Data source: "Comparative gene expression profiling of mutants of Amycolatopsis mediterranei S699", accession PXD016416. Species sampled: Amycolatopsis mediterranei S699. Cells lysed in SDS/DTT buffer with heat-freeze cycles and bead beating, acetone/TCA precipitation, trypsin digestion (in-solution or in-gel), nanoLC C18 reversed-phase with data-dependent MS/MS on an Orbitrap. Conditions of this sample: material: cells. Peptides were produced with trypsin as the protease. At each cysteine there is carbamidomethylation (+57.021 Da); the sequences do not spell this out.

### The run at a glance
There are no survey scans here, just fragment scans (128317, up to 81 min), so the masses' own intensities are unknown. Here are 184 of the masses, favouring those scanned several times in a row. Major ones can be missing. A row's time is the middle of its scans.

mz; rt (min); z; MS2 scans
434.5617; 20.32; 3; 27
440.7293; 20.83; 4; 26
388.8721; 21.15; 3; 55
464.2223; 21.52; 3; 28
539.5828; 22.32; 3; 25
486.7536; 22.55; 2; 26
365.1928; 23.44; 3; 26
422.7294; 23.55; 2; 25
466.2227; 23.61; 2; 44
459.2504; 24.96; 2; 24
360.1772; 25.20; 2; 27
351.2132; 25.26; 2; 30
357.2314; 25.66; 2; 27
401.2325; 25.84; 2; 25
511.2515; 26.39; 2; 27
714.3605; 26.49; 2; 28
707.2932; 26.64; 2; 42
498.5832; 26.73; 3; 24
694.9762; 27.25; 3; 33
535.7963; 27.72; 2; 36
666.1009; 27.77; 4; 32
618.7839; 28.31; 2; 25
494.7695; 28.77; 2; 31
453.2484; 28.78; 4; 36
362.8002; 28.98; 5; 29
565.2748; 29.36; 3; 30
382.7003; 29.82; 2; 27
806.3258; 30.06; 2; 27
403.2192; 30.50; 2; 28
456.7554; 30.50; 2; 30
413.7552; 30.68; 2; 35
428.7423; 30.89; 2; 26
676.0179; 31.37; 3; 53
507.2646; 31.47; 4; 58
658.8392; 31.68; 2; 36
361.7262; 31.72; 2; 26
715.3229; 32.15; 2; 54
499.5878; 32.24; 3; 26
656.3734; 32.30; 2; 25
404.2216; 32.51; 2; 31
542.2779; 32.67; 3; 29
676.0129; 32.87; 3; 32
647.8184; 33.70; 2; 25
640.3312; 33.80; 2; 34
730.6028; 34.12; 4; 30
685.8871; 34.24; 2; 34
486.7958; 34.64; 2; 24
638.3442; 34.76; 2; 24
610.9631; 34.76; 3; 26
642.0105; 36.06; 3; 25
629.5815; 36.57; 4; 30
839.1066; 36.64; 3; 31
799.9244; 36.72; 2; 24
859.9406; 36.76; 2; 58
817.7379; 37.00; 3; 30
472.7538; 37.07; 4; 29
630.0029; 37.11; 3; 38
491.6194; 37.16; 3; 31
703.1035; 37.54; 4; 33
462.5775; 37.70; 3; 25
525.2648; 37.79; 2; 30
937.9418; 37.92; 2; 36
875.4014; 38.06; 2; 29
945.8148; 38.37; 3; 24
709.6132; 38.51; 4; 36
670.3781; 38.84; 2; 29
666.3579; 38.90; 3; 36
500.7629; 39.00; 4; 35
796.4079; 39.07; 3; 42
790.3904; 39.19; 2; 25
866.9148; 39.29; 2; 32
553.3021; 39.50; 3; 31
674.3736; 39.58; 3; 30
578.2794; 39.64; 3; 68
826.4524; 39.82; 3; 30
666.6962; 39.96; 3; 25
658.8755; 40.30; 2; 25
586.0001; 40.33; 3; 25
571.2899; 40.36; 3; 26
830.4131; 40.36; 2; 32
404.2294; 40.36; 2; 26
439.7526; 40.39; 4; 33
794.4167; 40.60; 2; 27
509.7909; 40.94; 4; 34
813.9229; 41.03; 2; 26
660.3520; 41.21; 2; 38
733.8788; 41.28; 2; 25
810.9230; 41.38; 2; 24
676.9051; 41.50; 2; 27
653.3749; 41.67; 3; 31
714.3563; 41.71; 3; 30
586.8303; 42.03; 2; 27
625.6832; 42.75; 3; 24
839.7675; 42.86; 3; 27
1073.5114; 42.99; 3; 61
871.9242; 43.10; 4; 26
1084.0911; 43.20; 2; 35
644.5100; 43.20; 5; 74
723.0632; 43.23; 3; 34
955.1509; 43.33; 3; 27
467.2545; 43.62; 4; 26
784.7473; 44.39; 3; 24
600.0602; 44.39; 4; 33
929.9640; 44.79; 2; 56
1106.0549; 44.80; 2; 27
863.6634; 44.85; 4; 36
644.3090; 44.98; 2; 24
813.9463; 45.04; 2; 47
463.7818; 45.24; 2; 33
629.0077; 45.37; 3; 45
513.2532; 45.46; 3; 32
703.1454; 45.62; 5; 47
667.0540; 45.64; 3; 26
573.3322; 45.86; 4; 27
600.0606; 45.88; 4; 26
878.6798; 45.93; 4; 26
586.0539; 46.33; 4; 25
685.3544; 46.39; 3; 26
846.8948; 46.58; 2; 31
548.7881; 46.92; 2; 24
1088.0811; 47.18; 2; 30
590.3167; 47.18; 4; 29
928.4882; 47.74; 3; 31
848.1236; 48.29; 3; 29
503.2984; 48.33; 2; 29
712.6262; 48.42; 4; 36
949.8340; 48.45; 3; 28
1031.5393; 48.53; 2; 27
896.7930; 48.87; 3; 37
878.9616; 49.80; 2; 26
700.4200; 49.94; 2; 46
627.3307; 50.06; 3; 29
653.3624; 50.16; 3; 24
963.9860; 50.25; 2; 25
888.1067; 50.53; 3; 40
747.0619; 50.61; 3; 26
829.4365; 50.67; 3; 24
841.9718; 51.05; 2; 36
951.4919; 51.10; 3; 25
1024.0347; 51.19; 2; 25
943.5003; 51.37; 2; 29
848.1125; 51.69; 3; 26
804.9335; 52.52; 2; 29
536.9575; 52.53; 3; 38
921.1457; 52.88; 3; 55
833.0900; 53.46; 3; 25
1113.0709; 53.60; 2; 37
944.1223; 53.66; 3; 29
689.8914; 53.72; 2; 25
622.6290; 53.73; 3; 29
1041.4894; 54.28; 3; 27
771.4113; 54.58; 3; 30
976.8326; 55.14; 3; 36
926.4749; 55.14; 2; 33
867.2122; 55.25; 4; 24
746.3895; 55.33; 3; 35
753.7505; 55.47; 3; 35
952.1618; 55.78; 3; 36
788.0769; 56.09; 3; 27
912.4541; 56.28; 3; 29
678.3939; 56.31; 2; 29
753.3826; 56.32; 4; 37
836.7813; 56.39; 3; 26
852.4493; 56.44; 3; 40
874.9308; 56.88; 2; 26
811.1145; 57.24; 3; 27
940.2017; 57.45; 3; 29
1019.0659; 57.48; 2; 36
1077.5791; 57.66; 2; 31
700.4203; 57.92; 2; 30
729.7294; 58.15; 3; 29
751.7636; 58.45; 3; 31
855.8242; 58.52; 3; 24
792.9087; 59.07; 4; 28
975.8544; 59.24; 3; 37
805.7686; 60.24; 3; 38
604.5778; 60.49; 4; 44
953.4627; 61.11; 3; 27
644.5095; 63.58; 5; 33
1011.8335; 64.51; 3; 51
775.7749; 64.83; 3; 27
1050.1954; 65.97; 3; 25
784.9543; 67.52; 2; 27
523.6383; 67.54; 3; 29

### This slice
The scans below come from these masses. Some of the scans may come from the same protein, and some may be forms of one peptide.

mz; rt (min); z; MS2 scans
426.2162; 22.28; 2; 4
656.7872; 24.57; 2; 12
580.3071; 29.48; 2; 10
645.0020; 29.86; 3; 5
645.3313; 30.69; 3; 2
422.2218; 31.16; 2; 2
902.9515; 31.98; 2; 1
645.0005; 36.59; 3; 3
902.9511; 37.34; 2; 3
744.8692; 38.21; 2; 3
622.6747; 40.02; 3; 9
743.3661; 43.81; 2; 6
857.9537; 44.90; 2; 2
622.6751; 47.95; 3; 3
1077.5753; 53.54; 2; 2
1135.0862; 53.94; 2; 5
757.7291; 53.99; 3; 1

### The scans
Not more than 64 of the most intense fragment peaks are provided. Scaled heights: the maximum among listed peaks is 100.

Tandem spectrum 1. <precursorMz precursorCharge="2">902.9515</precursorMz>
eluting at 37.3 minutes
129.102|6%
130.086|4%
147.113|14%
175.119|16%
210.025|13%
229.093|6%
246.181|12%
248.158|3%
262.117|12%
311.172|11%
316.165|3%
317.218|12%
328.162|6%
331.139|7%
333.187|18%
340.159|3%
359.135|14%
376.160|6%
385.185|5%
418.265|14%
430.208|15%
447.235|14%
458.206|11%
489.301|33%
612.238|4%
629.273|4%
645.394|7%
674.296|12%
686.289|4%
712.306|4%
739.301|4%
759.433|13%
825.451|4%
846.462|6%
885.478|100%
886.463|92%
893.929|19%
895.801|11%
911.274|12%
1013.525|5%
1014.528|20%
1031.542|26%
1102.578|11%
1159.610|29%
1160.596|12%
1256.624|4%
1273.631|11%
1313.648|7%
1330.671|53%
Top candidate: FNGGVGNGAQGSNGVATAVK
Confidence: 99%
Alternative assignments: nothing close
Ion assignments: {"y1-H2O": 129.102, "y1-NH3": 130.086, "y1": 147.113, "internal NGG": 229.093, "y2": 246.181, "b2": 262.117, "y3": 317.218, "internal NGGV": 328.162, "b4-NH3": 359.135, "b4": 376.160, "y4": 418.265, "b5-NH3": 458.206, "y5": 489.301, "b7-NH3": 629.273, "y7": 645.394, "b8-NH3": 686.289, "y8": 759.433, "y9": 846.462, "y10-H2O": 885.478, "y10-NH3": 886.463, "p-H2O++": 893.929, "y11-H2O": 1013.525, "y11-NH3": 1014.528, "y11": 1031.542, "y12": 1102.578, "y13": 1159.610, "y14-NH3": 1256.624, "y14": 1273.631, "y15-NH3": 1313.648, "y15": 1330.671}

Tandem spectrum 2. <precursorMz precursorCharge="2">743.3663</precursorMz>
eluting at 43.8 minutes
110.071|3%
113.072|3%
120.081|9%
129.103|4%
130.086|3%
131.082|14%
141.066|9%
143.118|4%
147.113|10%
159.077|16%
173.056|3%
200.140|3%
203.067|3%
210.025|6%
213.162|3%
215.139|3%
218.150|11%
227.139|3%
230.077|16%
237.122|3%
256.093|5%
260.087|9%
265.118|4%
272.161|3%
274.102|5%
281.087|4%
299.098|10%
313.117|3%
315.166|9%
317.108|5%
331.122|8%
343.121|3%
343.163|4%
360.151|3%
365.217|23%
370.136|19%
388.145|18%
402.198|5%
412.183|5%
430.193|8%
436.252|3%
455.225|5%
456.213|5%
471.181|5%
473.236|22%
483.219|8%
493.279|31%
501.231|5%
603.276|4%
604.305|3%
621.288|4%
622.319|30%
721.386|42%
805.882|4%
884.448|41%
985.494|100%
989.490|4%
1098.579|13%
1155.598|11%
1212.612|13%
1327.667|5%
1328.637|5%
Top candidate: ASDGGITYVEGAFAK
Confidence: 99%
Alternative assignments: nothing close
Ion assignments: {"Imm-F": 120.081, "y1-H2O": 129.103, "y1-NH3": 130.086, "a2": 131.082, "b2-H2O": 141.066, "y1": 147.113, "b2": 159.077, "internal DG": 173.056, "y2-H2O": 200.140, "internal SD": 203.067, "internal IT": 215.139, "y2": 218.150, "internal DGG": 230.077, "internal TY-CO": 237.122, "b3-H2O": 256.093, "internal SDG": 260.087, "internal TY": 265.118, "internal GIT": 272.161, "b3": 274.102, "b4-H2O": 313.117, "internal SDGG": 317.108, "b4": 331.122, "internal DGGI": 343.163, "a5": 360.151, "y3": 365.217, "b5-H2O": 370.136, "b5": 388.145, "y4": 436.252, "a6": 473.236, "b6-H2O": 483.219, "y5": 493.279, "b6": 501.231, "y6-H2O": 604.305, "y6": 622.319, "y7": 721.386, "y8": 884.448, "y9": 985.494, "y10": 1098.579, "y11": 1155.598, "y12": 1212.612, "y13": 1327.667}

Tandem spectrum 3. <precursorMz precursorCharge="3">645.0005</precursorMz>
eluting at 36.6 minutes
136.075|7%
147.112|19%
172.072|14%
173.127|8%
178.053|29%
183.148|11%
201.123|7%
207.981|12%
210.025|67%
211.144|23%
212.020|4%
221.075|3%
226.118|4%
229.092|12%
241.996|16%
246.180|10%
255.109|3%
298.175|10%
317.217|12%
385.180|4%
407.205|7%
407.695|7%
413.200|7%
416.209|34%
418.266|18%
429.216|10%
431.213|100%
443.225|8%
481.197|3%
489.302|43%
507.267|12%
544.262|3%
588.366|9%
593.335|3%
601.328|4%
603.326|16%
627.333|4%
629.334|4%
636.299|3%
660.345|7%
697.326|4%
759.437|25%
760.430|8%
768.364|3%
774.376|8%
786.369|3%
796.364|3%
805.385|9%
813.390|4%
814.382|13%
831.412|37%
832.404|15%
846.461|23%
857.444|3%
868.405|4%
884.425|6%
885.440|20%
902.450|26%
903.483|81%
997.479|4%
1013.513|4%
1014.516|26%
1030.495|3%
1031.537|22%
Against scan 1, this peptide measures about 128.09 Da heavier. Recurring here: that scan's y1, y2, y3, y4, y5, y8, y9 and y11.
Top candidate: KFNGGVGNGAQGSNGVATAVK
Confidence: 99%
Alternative assignments: nothing close
Ion assignments: {"y1": 147.112, "internal NG": 172.072, "y4-NH3++": 201.123, "internal NGG": 229.092, "y2": 246.180, "y3": 317.217, "b9-H2O++": 407.205, "b9-NH3++": 407.695, "b9++": 416.209, "y4": 418.266, "b4-H2O": 429.216, "y5": 489.302, "y11-H2O++": 507.267, "b12++": 544.262, "y6": 588.366, "b6": 603.326, "b14-NH3++": 636.299, "b7": 660.345, "y8": 759.437, "b8": 774.376, "b9-H2O": 813.390, "b9-NH3": 814.382, "b9": 831.412, "y9": 846.461, "b10-H2O": 884.425, "b20-NH3++": 885.440, "b10": 902.450, "y10": 903.483, "y11-NH3": 1014.516, "b11": 1030.495, "y11": 1031.537}

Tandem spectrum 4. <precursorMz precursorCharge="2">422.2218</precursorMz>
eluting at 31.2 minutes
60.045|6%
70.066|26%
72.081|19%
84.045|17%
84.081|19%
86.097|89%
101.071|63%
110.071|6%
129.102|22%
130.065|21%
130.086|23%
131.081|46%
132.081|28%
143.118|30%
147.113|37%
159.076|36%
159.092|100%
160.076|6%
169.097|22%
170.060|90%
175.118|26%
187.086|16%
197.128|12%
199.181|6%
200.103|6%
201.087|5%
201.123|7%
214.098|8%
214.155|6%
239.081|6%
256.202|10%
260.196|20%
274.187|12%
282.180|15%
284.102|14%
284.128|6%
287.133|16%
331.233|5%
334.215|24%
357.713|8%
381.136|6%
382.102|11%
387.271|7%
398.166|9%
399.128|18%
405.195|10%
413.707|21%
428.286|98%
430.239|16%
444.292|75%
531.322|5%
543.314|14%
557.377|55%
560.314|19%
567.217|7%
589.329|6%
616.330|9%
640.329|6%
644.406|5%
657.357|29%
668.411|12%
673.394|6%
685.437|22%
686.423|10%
Top candidate: WNDPAIK
Confidence: 99%
Alternative assignments: nothing close
Ion assignments: {"Imm-P": 70.066, "Imm-K-NH3": 84.081, "Imm-L/I": 86.097, "y1-H2O": 129.102, "y1-NH3": 130.086, "y1": 147.113, "Imm-W": 159.092, "y2": 260.196, "internal PAI": 282.180, "b2-NH3": 284.102, "y3": 331.233, "internal NDPA": 398.166, "b3-NH3": 399.128, "p-NH3++": 413.707, "y4": 428.286, "y5": 543.314, "b5-NH3": 567.217, "y6-NH3": 640.329, "y6": 657.357}
Another precursor seems to contribute: SAQIGLVR/2 at m/z 422.26, with b2 159.076, y1 175.118, y2 274.187, b3 287.133, y3 387.271, y4 444.292, y5 557.377, y6 685.437

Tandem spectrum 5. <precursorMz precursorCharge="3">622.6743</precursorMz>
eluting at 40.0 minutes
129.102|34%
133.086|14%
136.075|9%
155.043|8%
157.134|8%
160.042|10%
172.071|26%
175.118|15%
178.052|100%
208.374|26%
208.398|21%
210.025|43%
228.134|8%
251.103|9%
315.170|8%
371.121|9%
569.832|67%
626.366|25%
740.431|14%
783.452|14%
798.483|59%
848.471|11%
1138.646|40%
Top candidate: GNESLNLPDKPIQVVSR
Confidence: 90%
Alternative assignments: nothing close
Ion assignments: {"b2-NH3": 155.043, "b2": 172.071, "y1": 175.118, "internal LN": 228.134, "b4-NH3": 371.121, "y10++": 569.832, "y11++": 626.366, "y14++": 783.452, "y7": 798.483, "y10": 1138.646}

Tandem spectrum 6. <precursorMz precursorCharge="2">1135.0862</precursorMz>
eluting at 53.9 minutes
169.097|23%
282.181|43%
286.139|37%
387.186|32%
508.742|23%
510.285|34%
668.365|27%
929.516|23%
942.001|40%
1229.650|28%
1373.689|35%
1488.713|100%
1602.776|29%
Top candidate: DGLTPALIDSGSGGVELNAANVAK
Confidence: 90%
Alternative assignments: nothing close
Ion assignments: {"internal PA": 169.097, "internal PAL": 282.181, "b3": 286.139, "b4": 387.186, "b7": 668.365, "y9": 929.516, "y20++": 942.001, "y13": 1229.650, "y15": 1373.689, "y16": 1488.713}

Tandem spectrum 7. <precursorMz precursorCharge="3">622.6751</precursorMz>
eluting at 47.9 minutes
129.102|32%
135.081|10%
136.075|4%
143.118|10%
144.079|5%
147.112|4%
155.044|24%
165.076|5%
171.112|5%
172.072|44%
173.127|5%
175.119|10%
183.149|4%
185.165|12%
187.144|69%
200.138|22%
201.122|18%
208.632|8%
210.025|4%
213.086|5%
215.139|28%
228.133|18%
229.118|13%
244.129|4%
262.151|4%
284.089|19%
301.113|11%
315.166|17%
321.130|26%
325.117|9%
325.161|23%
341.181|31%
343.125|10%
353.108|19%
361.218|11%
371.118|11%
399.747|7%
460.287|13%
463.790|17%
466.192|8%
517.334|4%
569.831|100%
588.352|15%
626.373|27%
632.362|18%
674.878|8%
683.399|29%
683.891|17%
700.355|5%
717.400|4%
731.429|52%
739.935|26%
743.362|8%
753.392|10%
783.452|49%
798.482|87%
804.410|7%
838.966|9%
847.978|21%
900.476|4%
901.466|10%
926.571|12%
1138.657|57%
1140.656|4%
The same precursor as scan 5, but 8 min later. Shared peaks include scan 5's b2, y1, y7, y10, y10++, y11++ and y14++.
Top candidate: GNESLNLPDKPIQVVSR
Confidence: 99%
Alternative assignments: nothing close
Ion assignments: {"a2": 144.079, "b2-NH3": 155.044, "b2": 172.072, "internal SL-CO": 173.127, "y1": 175.119, "internal LN-CO": 200.138, "internal SL": 201.122, "internal PD": 213.086, "internal LN": 228.133, "internal DK": 244.129, "y2": 262.151, "b3-NH3": 284.089, "b3": 301.113, "internal SLN": 315.166, "internal PDK": 341.181, "y3": 361.218, "b4-NH3": 371.118, "y7++": 399.747, "y4": 460.287, "y8++": 463.790, "y10++": 569.831, "y5": 588.352, "y11++": 626.373, "y12-NH3++": 674.878, "y12++": 683.399, "y13-NH3++": 731.429, "y13++": 739.935, "b14++": 753.392, "y14++": 783.452, "y7": 798.482, "y15-H2O++": 838.966, "y15++": 847.978, "y8": 926.571, "y10": 1138.657}

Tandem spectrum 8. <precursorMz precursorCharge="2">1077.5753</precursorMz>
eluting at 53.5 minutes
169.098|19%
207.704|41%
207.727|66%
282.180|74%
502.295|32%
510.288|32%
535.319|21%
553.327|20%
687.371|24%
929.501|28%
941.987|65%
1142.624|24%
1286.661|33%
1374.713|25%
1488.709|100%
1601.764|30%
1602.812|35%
Relative to scan 6, this peptide measures about 115.02 Da lighter. Recurring here: scan 6's y9, y16 and y20++.
Top candidate: GLTPALIDSGSGGVELNAANVAK
Confidence: 90%
Alternative assignments: nothing close
Ion assignments: {"internal PAL": 282.180, "y5": 502.295, "internal PALID": 510.288, "b6-H2O": 535.319, "b6": 553.327, "y7": 687.371, "y9": 929.501, "y20++": 941.987, "y12": 1142.624, "y14": 1286.661, "y16": 1488.709}

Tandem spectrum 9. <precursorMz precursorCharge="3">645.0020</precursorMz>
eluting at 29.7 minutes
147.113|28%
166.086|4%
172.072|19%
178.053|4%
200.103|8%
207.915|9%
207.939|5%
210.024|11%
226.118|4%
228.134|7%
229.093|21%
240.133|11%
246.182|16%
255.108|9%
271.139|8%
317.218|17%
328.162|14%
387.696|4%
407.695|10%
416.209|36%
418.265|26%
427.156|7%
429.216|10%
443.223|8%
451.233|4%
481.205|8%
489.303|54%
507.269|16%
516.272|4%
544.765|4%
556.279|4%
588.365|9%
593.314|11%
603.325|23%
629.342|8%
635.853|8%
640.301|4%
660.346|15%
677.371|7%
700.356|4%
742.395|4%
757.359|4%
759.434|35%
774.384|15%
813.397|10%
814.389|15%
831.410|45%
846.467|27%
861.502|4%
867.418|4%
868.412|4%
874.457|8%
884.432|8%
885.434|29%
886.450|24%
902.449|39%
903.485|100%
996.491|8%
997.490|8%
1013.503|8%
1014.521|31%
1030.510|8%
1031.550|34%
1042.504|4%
Same precursor as scan 3, but 7 min earlier. The peaks in common include that scan's y3, y4, y5, y6, y8, y9, y10 and y11.
Top candidate: KFNGGVGNGAQGSNGVATAVK
Confidence: 99%
Alternative assignments: nothing close
Ion assignments: {"y1": 147.113, "internal NG": 172.072, "internal AQ": 200.103, "internal GVA": 228.134, "internal NGG": 229.093, "y2": 246.182, "internal VGN": 271.139, "y3": 317.218, "internal NGGV": 328.162, "b8++": 387.696, "b9-NH3++": 407.695, "b9++": 416.209, "y4": 418.265, "y5": 489.303, "y11-H2O++": 507.269, "y11++": 516.272, "y6": 588.365, "b6": 603.325, "b7": 660.346, "b8-NH3": 757.359, "y8": 759.434, "b8": 774.384, "b9-H2O": 813.397, "b9-NH3": 814.389, "b9": 831.410, "y9": 846.467, "a10": 874.457, "b10-H2O": 884.432, "b10-NH3": 885.434, "y10-NH3": 886.450, "b10": 902.449, "y10": 903.485, "y11-NH3": 1014.521, "b11": 1030.510, "y11": 1031.550}

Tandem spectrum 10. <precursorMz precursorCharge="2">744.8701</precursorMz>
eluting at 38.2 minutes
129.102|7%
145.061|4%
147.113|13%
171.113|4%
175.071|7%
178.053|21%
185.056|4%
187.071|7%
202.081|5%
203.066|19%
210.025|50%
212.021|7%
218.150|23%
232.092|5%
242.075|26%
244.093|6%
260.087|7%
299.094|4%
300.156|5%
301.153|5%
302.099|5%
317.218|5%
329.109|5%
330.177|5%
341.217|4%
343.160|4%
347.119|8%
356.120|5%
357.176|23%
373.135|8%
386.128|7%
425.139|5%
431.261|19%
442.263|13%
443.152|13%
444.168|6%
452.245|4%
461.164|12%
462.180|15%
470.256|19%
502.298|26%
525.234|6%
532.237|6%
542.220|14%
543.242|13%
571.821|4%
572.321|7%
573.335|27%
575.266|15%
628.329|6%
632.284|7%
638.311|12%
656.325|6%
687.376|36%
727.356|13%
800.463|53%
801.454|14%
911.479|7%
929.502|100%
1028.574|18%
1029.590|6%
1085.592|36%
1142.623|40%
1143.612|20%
Relative to scan 8, the neutral mass is about 665.41 Da lighter. The peaks in common include that scan's y5, y7, y9 and y12.
Top candidate: DSGSGGVELNAANVAK
Confidence: 99%
Alternative assignments: nothing close
Ion assignments: {"y1-H2O": 129.102, "internal SG": 145.061, "y1": 147.113, "internal VA": 171.113, "a2": 175.071, "b2-H2O": 185.056, "internal GSG": 202.081, "b2": 203.066, "y2": 218.150, "a3": 232.092, "b3-H2O": 242.075, "b3": 260.087, "y3": 317.218, "b4-H2O": 329.109, "internal GGVE": 343.160, "b4": 347.119, "internal ELN": 357.176, "b5-H2O": 386.128, "y4": 431.261, "b6-H2O": 443.152, "b6": 461.164, "y5": 502.298, "b7-H2O": 542.220, "y6": 573.335, "y7": 687.376, "y8": 800.463, "y9": 929.502, "y10": 1028.574, "y11": 1085.592, "y12": 1142.623}

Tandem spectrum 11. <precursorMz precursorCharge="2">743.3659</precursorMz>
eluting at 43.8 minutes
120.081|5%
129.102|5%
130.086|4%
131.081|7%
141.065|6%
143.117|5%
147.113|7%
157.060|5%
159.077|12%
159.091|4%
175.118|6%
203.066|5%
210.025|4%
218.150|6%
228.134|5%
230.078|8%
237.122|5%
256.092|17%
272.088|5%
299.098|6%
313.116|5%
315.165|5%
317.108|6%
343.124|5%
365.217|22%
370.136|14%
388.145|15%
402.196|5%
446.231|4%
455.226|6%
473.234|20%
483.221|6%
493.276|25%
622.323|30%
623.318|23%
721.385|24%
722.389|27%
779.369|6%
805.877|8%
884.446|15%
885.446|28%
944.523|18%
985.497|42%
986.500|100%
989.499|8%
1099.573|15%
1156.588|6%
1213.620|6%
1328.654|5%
The same precursor as scan 2 and at about the same time. Recurring here: that scan's y1, y2, y3, y5, y6, y7, y8 and y9.
Top candidate: ASDGGITYVEGAFAK
Confidence: 99%
Alternative assignments: nothing close
Ion assignments: {"Imm-F": 120.081, "y1-H2O": 129.102, "y1-NH3": 130.086, "a2": 131.081, "b2-H2O": 141.065, "y1": 147.113, "b2": 159.077, "internal SD": 203.066, "y2": 218.150, "internal GGI": 228.134, "internal DGG": 230.078, "b3-H2O": 256.092, "b4-H2O": 313.116, "internal SDGG": 317.108, "y3": 365.217, "b5-H2O": 370.136, "b5": 388.145, "b6-H2O": 483.221, "y5": 493.276, "y6": 622.323, "y7": 721.385, "y8": 884.446, "y9": 985.497}

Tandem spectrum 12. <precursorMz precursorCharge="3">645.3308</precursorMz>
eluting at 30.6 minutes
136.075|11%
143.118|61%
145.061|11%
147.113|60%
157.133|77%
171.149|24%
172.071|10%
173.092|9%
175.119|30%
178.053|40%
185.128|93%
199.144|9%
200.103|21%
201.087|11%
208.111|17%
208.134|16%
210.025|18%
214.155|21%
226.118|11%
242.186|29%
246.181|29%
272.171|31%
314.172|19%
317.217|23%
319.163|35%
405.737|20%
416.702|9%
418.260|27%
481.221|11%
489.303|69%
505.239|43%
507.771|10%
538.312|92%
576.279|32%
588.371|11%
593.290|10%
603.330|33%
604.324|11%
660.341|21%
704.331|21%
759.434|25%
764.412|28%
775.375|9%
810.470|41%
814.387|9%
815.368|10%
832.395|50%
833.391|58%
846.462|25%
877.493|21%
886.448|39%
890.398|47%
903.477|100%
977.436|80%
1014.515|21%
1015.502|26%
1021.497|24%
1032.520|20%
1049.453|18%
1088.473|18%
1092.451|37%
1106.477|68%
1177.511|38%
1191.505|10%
Compared with scan 9, this peptide measures about 0.99 Da heavier. Shared peaks include scan 9's y2, y3, y4, y5, y6, y8, y9 and y10. Moved by the same mass, divided by the ion's charge: that scan's b8 to 775.375, b9 to 832.395, b9++ to 416.702.
Top candidate: KFNGGVGN[Deamidated]GAQGSNGVATAVK
Confidence: 75%
Alternative assignments: KFN[Deamidated]GGVGNGAQGSNGVATAVK (prob. 20%)
Positional isomers that this scan does not fully resolve.
Ion assignments (best match): {"y1": 147.113, "y2": 246.181, "y3": 317.217, "b9++": 416.702, "y4": 418.260, "y5": 489.303, "y11-NH3++": 507.771, "y6": 588.371, "b6": 603.330, "b7": 660.341, "y8": 759.434, "b8": 775.375, "b9-H2O": 814.387, "b9-NH3": 815.368, "b9": 832.395, "y9": 846.462, "y10-NH3": 886.448, "y10": 903.477, "y11-NH3": 1014.515}

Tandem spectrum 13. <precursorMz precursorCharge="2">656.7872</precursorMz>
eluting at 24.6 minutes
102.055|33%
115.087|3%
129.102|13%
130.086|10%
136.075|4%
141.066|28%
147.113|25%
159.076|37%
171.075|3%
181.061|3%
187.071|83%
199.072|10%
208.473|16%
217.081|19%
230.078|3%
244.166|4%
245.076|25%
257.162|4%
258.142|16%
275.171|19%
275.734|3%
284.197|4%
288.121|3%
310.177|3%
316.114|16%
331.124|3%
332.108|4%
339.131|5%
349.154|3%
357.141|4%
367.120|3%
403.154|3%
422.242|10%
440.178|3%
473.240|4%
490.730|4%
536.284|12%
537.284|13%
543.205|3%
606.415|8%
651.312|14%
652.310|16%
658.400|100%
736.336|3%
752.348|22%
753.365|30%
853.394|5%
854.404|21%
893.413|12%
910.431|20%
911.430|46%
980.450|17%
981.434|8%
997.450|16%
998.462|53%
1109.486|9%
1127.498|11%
Top candidate: ADESGTTDNFQK
Confidence: 99%
Alternative assignments: nothing close
Ion assignments: {"Imm-E": 102.055, "y1-H2O": 129.102, "y1-NH3": 130.086, "y1": 147.113, "a2": 159.076, "b2": 187.071, "internal ES-H2O": 199.072, "internal ES": 217.081, "internal DN": 230.078, "internal DE": 245.076, "y2-H2O": 257.162, "y2-NH3": 258.142, "y2": 275.171, "a3": 288.121, "b3": 316.114, "internal TDN": 331.124, "internal DES": 332.108, "b4": 403.154, "y3": 422.242, "y4": 536.284, "b6-H2O": 543.205, "y5": 651.312, "y6": 752.348, "y7": 853.394, "y8-NH3": 893.413, "y8": 910.431, "y9-NH3": 980.450, "y9": 997.450, "y10-NH3": 1109.486}

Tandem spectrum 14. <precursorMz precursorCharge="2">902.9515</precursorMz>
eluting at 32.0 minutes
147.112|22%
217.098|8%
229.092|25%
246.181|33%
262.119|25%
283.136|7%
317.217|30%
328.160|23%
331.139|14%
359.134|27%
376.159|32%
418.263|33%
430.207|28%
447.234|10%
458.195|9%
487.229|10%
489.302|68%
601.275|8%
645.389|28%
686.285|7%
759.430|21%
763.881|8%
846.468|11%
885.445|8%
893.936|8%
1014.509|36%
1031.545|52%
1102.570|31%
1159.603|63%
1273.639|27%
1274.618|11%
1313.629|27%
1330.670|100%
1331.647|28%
Same precursor as scan 1, but 5 min earlier. Recurring here: scan 1's y7, y8, y9, y11, y12, y13, y14 and y15.
Top candidate: FNGGVGNGAQGSNGVATAVK
Confidence: 99%
Alternative assignments: nothing close
Ion assignments: {"y1": 147.112, "internal NGG": 229.092, "y2": 246.181, "b2": 262.119, "y3": 317.217, "internal NGGV": 328.160, "b4-NH3": 359.134, "b4": 376.159, "y4": 418.263, "b5-NH3": 458.195, "y5": 489.302, "y7": 645.389, "b8-NH3": 686.285, "y8": 759.430, "y18-NH3++": 763.881, "y9": 846.468, "p-H2O++": 893.936, "y11-NH3": 1014.509, "y11": 1031.545, "y12": 1102.570, "y13": 1159.603, "y14": 1273.639, "y15-NH3": 1313.629, "y15": 1330.670}

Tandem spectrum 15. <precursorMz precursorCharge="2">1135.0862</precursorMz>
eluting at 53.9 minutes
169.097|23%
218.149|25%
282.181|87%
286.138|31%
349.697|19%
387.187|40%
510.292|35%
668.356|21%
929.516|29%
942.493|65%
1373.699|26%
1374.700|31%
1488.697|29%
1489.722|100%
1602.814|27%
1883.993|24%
The same precursor as scan 6 and at about the same time. Recurring here: that scan's b3, b4, b7, y9 and y15.
Top candidate: DGLTPALIDSGSGGVELNAANVAK
Confidence: 90%
Alternative assignments: nothing close
Ion assignments: {"y2": 218.149, "internal PAL": 282.181, "b3": 286.138, "b4": 387.187, "internal PALID": 510.292, "b7": 668.356, "y9": 929.516, "y15": 1373.699, "y15 13C": 1374.700}

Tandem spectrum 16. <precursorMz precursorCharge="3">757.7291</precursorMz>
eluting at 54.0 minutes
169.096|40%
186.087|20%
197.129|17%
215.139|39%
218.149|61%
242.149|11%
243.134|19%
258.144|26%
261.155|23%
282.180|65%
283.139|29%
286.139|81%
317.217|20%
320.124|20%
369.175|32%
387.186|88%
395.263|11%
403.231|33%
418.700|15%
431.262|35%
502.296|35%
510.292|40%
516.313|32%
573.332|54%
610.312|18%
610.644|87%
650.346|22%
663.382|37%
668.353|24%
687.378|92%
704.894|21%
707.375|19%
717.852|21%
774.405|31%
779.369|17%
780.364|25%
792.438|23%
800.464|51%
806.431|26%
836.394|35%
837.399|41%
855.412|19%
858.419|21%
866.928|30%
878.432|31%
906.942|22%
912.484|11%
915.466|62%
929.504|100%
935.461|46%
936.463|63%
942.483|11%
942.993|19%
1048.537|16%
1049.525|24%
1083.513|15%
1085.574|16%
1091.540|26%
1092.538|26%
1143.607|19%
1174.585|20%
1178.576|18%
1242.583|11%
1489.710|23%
Top candidate: DGLTPALIDSGSGGVELNAANVAK with an M+2 precursor
Confidence: 99%
Alternative assignments: nothing close
Ion assignments: {"y2": 218.149, "a3": 258.144, "internal PAL": 282.180, "b3": 286.139, "y3": 317.217, "b4-H2O": 369.175, "b4": 387.186, "internal PALI": 395.263, "y4": 431.262, "y5": 502.296, "internal PALID": 510.292, "y6": 573.332, "b7-H2O": 650.346, "b7": 668.353, "y7": 687.378, "y8": 800.464, "y9-NH3": 912.484, "y9": 929.504, "y11": 1085.574}

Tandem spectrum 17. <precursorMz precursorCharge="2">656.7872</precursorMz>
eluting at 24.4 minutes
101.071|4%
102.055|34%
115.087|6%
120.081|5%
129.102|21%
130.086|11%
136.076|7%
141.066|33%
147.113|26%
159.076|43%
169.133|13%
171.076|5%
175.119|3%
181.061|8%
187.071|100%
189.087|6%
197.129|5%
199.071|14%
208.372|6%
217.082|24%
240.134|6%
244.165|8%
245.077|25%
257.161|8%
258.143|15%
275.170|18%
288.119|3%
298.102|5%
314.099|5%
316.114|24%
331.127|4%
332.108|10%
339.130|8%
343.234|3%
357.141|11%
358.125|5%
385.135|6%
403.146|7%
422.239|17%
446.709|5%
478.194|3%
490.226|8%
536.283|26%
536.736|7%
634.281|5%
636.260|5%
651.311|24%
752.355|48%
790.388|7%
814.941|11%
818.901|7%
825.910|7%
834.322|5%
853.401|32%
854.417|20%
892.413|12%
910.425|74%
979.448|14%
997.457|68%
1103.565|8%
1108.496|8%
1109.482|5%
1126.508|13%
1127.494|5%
Same precursor as scan 13 and at about the same time. Recurring here: scan 13's y2, y3, y4, y5, y6, y7, y8 and y9.
Top candidate: ADESGTTDNFQK
Confidence: 99%
Alternative assignments: nothing close
Ion assignments: {"Imm-Q": 101.071, "Imm-E": 102.055, "Imm-F": 120.081, "y1-H2O": 129.102, "y1-NH3": 130.086, "y1": 147.113, "a2": 159.076, "b2": 187.071, "internal ES-CO": 189.087, "internal ES-H2O": 199.071, "internal ES": 217.082, "internal DE": 245.077, "y2-H2O": 257.161, "y2-NH3": 258.143, "y2": 275.170, "a3": 288.119, "b3-H2O": 298.102, "internal DES-H2O": 314.099, "b3": 316.114, "internal TDN": 331.127, "internal DES": 332.108, "b4-H2O": 385.135, "b4": 403.146, "y3": 422.239, "y8-H2O++": 446.709, "internal TDNF": 478.194, "y9-H2O++": 490.226, "y4": 536.283, "y5-NH3": 634.281, "y5": 651.311, "y6": 752.355, "y7": 853.401, "y8-H2O": 892.413, "y8": 910.425, "y9-H2O": 979.448, "y9": 997.457, "y10-H2O": 1108.496, "y10-NH3": 1109.482, "y10": 1126.508}

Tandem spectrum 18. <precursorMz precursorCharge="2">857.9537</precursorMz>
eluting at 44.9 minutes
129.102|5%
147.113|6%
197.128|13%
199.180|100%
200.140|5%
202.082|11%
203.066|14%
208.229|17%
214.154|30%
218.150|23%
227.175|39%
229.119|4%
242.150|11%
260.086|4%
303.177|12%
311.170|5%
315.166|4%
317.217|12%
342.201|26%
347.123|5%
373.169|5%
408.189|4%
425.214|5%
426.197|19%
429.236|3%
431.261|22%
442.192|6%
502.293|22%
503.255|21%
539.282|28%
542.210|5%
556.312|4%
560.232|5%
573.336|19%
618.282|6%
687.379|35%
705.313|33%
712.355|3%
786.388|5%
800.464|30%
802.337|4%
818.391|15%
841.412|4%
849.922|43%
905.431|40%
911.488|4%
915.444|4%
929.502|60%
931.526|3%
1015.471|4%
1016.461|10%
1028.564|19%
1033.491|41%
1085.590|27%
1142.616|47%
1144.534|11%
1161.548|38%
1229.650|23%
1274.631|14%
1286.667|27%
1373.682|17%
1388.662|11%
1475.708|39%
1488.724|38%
Relative to scan 10, the neutral mass is about 226.17 Da heavier. Recurring here: scan 10's y5, y6, y7, y8, y9, y10, y11 and y12. Moved by the same mass: scan 10's b2 to 429.236 (b4 here).
Top candidate: LIDSGSGGVELNAANVAK
Confidence: 99%
Alternative assignments: nothing close
Ion assignments: {"y1-H2O": 129.102, "y1": 147.113, "a2": 199.180, "y2-H2O": 200.140, "internal GSG": 202.082, "internal DS": 203.066, "y2": 218.150, "b2": 227.175, "internal ID": 229.119, "internal DSG": 260.086, "y3": 317.217, "b3": 342.201, "internal IDSG": 373.169, "b4": 429.236, "y4": 431.261, "y5": 502.293, "y6-NH3": 556.312, "y6": 573.336, "y7": 687.379, "b9": 786.388, "y8": 800.464, "y9-H2O": 911.488, "b10": 915.444, "y9": 929.502, "y10": 1028.564, "y11": 1085.590, "y12": 1142.616, "y13": 1229.650, "y14": 1286.667, "y15": 1373.682, "y16": 1488.724}

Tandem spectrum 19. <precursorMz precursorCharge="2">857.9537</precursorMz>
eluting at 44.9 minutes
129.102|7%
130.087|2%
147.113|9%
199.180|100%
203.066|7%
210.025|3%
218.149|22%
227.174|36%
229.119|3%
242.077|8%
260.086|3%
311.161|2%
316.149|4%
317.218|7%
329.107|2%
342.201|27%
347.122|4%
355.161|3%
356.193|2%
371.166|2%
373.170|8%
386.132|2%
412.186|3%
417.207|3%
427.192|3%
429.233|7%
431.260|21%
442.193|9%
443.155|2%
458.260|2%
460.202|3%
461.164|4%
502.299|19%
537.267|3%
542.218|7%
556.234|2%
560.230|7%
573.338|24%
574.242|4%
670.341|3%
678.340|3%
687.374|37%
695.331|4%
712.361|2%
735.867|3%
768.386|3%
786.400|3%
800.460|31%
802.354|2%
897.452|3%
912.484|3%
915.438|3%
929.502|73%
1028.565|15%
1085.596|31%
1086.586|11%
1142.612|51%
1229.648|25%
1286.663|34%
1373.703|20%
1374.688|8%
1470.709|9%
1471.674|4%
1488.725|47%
The same precursor as scan 18 and at about the same time. Recurring here: that scan's y9, y10, y11, y12, y13, y14, y15 and y16.
Top candidate: LIDSGSGGVELNAANVAK
Confidence: 99%
Alternative assignments: nothing close
Ion assignments: {"y1-H2O": 129.102, "y1-NH3": 130.087, "y1": 147.113, "a2": 199.180, "internal DS": 203.066, "y2": 218.149, "b2": 227.174, "internal ID": 229.119, "internal DSG-H2O": 242.077, "internal DSG": 260.086, "internal IDS": 316.149, "y3": 317.218, "b3": 342.201, "internal AANV": 356.193, "internal NAAN": 371.166, "internal IDSG": 373.170, "b4": 429.233, "y4": 431.260, "y5": 502.299, "y6": 573.338, "y15-H2O++": 678.340, "y7": 687.374, "y16-H2O++": 735.867, "b9-H2O": 768.386, "b9": 786.400, "y8": 800.460, "y9-NH3": 912.484, "b10": 915.438, "y9": 929.502, "y10": 1028.565, "y11": 1085.596, "y12": 1142.612, "y13": 1229.648, "y14": 1286.663, "y15": 1373.703, "y16-H2O": 1470.709, "y16": 1488.725}

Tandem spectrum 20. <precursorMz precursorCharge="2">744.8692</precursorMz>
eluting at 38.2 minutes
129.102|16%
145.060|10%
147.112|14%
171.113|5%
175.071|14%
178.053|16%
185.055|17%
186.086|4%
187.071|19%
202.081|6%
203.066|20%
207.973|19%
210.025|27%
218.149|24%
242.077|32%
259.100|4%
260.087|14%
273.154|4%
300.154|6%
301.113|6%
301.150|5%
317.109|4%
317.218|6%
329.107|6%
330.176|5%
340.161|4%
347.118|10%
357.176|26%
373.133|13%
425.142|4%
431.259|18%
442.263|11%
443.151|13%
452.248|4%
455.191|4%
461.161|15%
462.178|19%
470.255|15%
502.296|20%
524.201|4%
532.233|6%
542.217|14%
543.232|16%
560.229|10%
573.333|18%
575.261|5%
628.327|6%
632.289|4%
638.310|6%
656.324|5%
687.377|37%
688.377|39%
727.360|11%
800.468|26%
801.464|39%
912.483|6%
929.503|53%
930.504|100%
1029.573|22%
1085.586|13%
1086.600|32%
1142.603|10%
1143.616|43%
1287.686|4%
Same precursor as scan 10 and at about the same time. The peaks in common include that scan's y3, y4, y5, y6, y7, y9, y11 and y12.
Top candidate: DSGSGGVELNAANVAK
Confidence: 99%
Alternative assignments: nothing close
Ion assignments: {"y1-H2O": 129.102, "internal SG": 145.060, "y1": 147.112, "internal VA": 171.113, "a2": 175.071, "b2-H2O": 185.055, "internal NA": 186.086, "internal GSG": 202.081, "b2": 203.066, "y2": 218.149, "b3-H2O": 242.077, "internal GSGG": 259.100, "b3": 260.087, "internal SGGV": 301.150, "y3": 317.218, "b4-H2O": 329.107, "b4": 347.118, "internal ELN": 357.176, "y4": 431.259, "b6-H2O": 443.151, "b6": 461.161, "y5": 502.296, "a7": 532.233, "b7-H2O": 542.217, "b7": 560.229, "y6": 573.333, "y7": 687.377, "y9-NH3": 912.483, "y9": 929.503, "y11": 1085.586, "y12": 1142.603}

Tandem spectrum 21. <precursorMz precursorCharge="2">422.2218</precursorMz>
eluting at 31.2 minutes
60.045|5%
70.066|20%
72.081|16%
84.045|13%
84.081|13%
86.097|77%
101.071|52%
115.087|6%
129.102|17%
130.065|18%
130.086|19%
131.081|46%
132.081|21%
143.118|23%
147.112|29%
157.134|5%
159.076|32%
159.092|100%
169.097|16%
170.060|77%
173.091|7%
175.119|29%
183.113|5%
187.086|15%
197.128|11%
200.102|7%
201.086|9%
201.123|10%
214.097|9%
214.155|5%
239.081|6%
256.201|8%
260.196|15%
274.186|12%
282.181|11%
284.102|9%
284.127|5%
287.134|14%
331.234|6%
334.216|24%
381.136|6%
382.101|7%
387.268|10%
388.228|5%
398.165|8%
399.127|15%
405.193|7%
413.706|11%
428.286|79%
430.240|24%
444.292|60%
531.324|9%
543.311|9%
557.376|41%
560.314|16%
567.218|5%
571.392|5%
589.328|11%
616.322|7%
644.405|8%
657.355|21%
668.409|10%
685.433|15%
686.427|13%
Same precursor as scan 4 and at about the same time. Recurring here: scan 4's y1, y2, y3, y4, y5 and y6.
Top candidate: WNDPAIK
Confidence: 99%
Alternative assignments: nothing close
Ion assignments: {"Imm-P": 70.066, "Imm-K-NH3": 84.081, "Imm-L/I": 86.097, "y1-H2O": 129.102, "y1-NH3": 130.086, "y1": 147.112, "Imm-W": 159.092, "y2": 260.196, "internal PAI": 282.181, "b2-NH3": 284.102, "y3": 331.234, "internal NDPA": 398.165, "b3-NH3": 399.127, "p-NH3++": 413.706, "y4": 428.286, "y5": 543.311, "b5-NH3": 567.218, "y6": 657.355}
Another precursor seems to contribute: SAQIGLVR/2 at m/z 422.26, with b2 159.076, y1 175.119, y2 274.186, b3 287.134, y3 387.268, y4 444.292, y5 557.376, y6 685.433

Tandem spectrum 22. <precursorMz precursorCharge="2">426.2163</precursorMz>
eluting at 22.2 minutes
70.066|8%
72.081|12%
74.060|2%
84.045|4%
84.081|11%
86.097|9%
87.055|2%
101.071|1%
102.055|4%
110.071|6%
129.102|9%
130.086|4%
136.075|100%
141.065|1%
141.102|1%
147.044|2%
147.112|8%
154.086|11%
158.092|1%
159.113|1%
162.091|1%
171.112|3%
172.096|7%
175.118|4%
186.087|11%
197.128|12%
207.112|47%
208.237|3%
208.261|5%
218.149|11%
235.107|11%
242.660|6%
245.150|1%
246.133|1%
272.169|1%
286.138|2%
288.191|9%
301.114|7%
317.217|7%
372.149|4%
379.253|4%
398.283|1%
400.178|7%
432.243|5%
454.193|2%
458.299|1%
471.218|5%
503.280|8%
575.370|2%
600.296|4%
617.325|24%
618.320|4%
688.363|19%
Top candidate: YANADVAK
Confidence: 99%
Alternative assignments: nothing close
Ion assignments: {"Imm-V": 72.081, "Imm-K-NH3": 84.081, "Imm-N": 87.055, "y1-H2O": 129.102, "y1-NH3": 130.086, "Imm-Y": 136.075, "y1": 147.112, "internal AN-CO": 158.092, "internal VA": 171.112, "internal AN": 186.087, "a2": 207.112, "y2": 218.149, "b2": 235.107, "internal ADV": 286.138, "internal NAD": 301.114, "y3": 317.217, "internal ANAD": 372.149, "internal NADV": 400.178, "y4": 432.243, "y5": 503.280, "y6-NH3": 600.296, "y6": 617.325, "y7": 688.363}

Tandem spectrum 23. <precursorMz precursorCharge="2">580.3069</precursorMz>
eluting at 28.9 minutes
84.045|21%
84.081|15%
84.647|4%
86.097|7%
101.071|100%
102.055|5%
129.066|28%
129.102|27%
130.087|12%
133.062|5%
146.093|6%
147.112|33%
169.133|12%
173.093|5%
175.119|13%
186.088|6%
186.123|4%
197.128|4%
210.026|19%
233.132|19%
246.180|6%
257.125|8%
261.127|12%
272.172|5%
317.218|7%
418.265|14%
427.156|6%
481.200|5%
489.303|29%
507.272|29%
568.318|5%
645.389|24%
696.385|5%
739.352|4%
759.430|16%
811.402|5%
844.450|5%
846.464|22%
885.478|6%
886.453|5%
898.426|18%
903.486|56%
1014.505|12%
Compared with scan 1, the neutral mass is about 645.29 Da lighter. Recurring here: scan 1's y1, y2, y3, y4, y5, y7, y8 and y9.
Top candidate: GAQGSNGVATAVK
Confidence: 99%
Alternative assignments: nothing close
Ion assignments: {"Imm-Q-NH3": 84.045, "Imm-K-NH3": 84.081, "a2": 101.071, "b2": 129.066, "y1-H2O": 129.102, "y1-NH3": 130.087, "y1": 147.112, "internal AT": 173.093, "internal QG": 186.088, "y2": 246.180, "b3": 257.125, "y3": 317.218, "y4": 418.265, "y5": 489.303, "y11-H2O++": 507.272, "y7": 645.389, "y8": 759.430, "y9": 846.464, "y10-H2O": 885.478, "y10-NH3": 886.453, "y10": 903.486}

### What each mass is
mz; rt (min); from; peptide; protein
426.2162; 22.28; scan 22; YANADVAK; Phosphate-binding protein (A0A9R0P7J7)
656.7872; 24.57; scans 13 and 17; ADESGTTDNFQK; Phosphate-binding protein (A0A9R0P7J7)
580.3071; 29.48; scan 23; GAQGSNGVATAVK; Phosphate-binding protein (A0A9R0P7J7)
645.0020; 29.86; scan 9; KFNGGVGNGAQGSNGVATAVK; Phosphate-binding protein (A0A9R0P7J7)
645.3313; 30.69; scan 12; KFNGGVGN[Deamidated]GAQGSNGVATAVK (site uncertain); Phosphate-binding protein (A0A9R0P7J7)
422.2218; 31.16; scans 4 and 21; WNDPAIK; Phosphate-binding protein (A0A9R0P7J7)
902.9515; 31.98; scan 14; FNGGVGNGAQGSNGVATAVK; Phosphate-binding protein (A0A9R0P7J7)
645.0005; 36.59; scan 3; KFNGGVGNGAQGSNGVATAVK; Phosphate-binding protein (A0A9R0P7J7)
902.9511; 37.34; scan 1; FNGGVGNGAQGSNGVATAVK; Phosphate-binding protein (A0A9R0P7J7)
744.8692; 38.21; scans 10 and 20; DSGSGGVELNAANVAK; Phosphate-binding protein (A0A9R0P7J7)
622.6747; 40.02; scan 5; GNESLNLPDKPIQVVSR; Phosphate-binding protein (A0A9R0P7J7)
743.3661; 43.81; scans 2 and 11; ASDGGITYVEGAFAK; Phosphate-binding protein (A0A9R0P7J7)
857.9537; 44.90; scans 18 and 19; LIDSGSGGVELNAANVAK; Phosphate-binding protein (A0A9R0P7J7)
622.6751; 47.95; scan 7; GNESLNLPDKPIQVVSR; Phosphate-binding protein (A0A9R0P7J7)
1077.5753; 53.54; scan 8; GLTPALIDSGSGGVELNAANVAK; Phosphate-binding protein (A0A9R0P7J7)
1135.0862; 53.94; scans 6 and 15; DGLTPALIDSGSGGVELNAANVAK; Phosphate-binding protein (A0A9R0P7J7)
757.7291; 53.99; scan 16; DGLTPALIDSGSGGVELNAANVAK with an M+2 precursor; Phosphate-binding protein (A0A9R0P7J7)

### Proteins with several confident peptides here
- Scans 1, 2, 3, 4, 5, 6, 7, 8, 9, 10, 11, 12, 13, 14, 15, 16, 17, 18, 19, 20, 21, 22 and 23: 12 peptides of Phosphate-binding protein (RAM_46195, A0A9R0P7J7). These scans cover residues 169-175, 179-207, 224-283 and 328-335 of its 376 residues.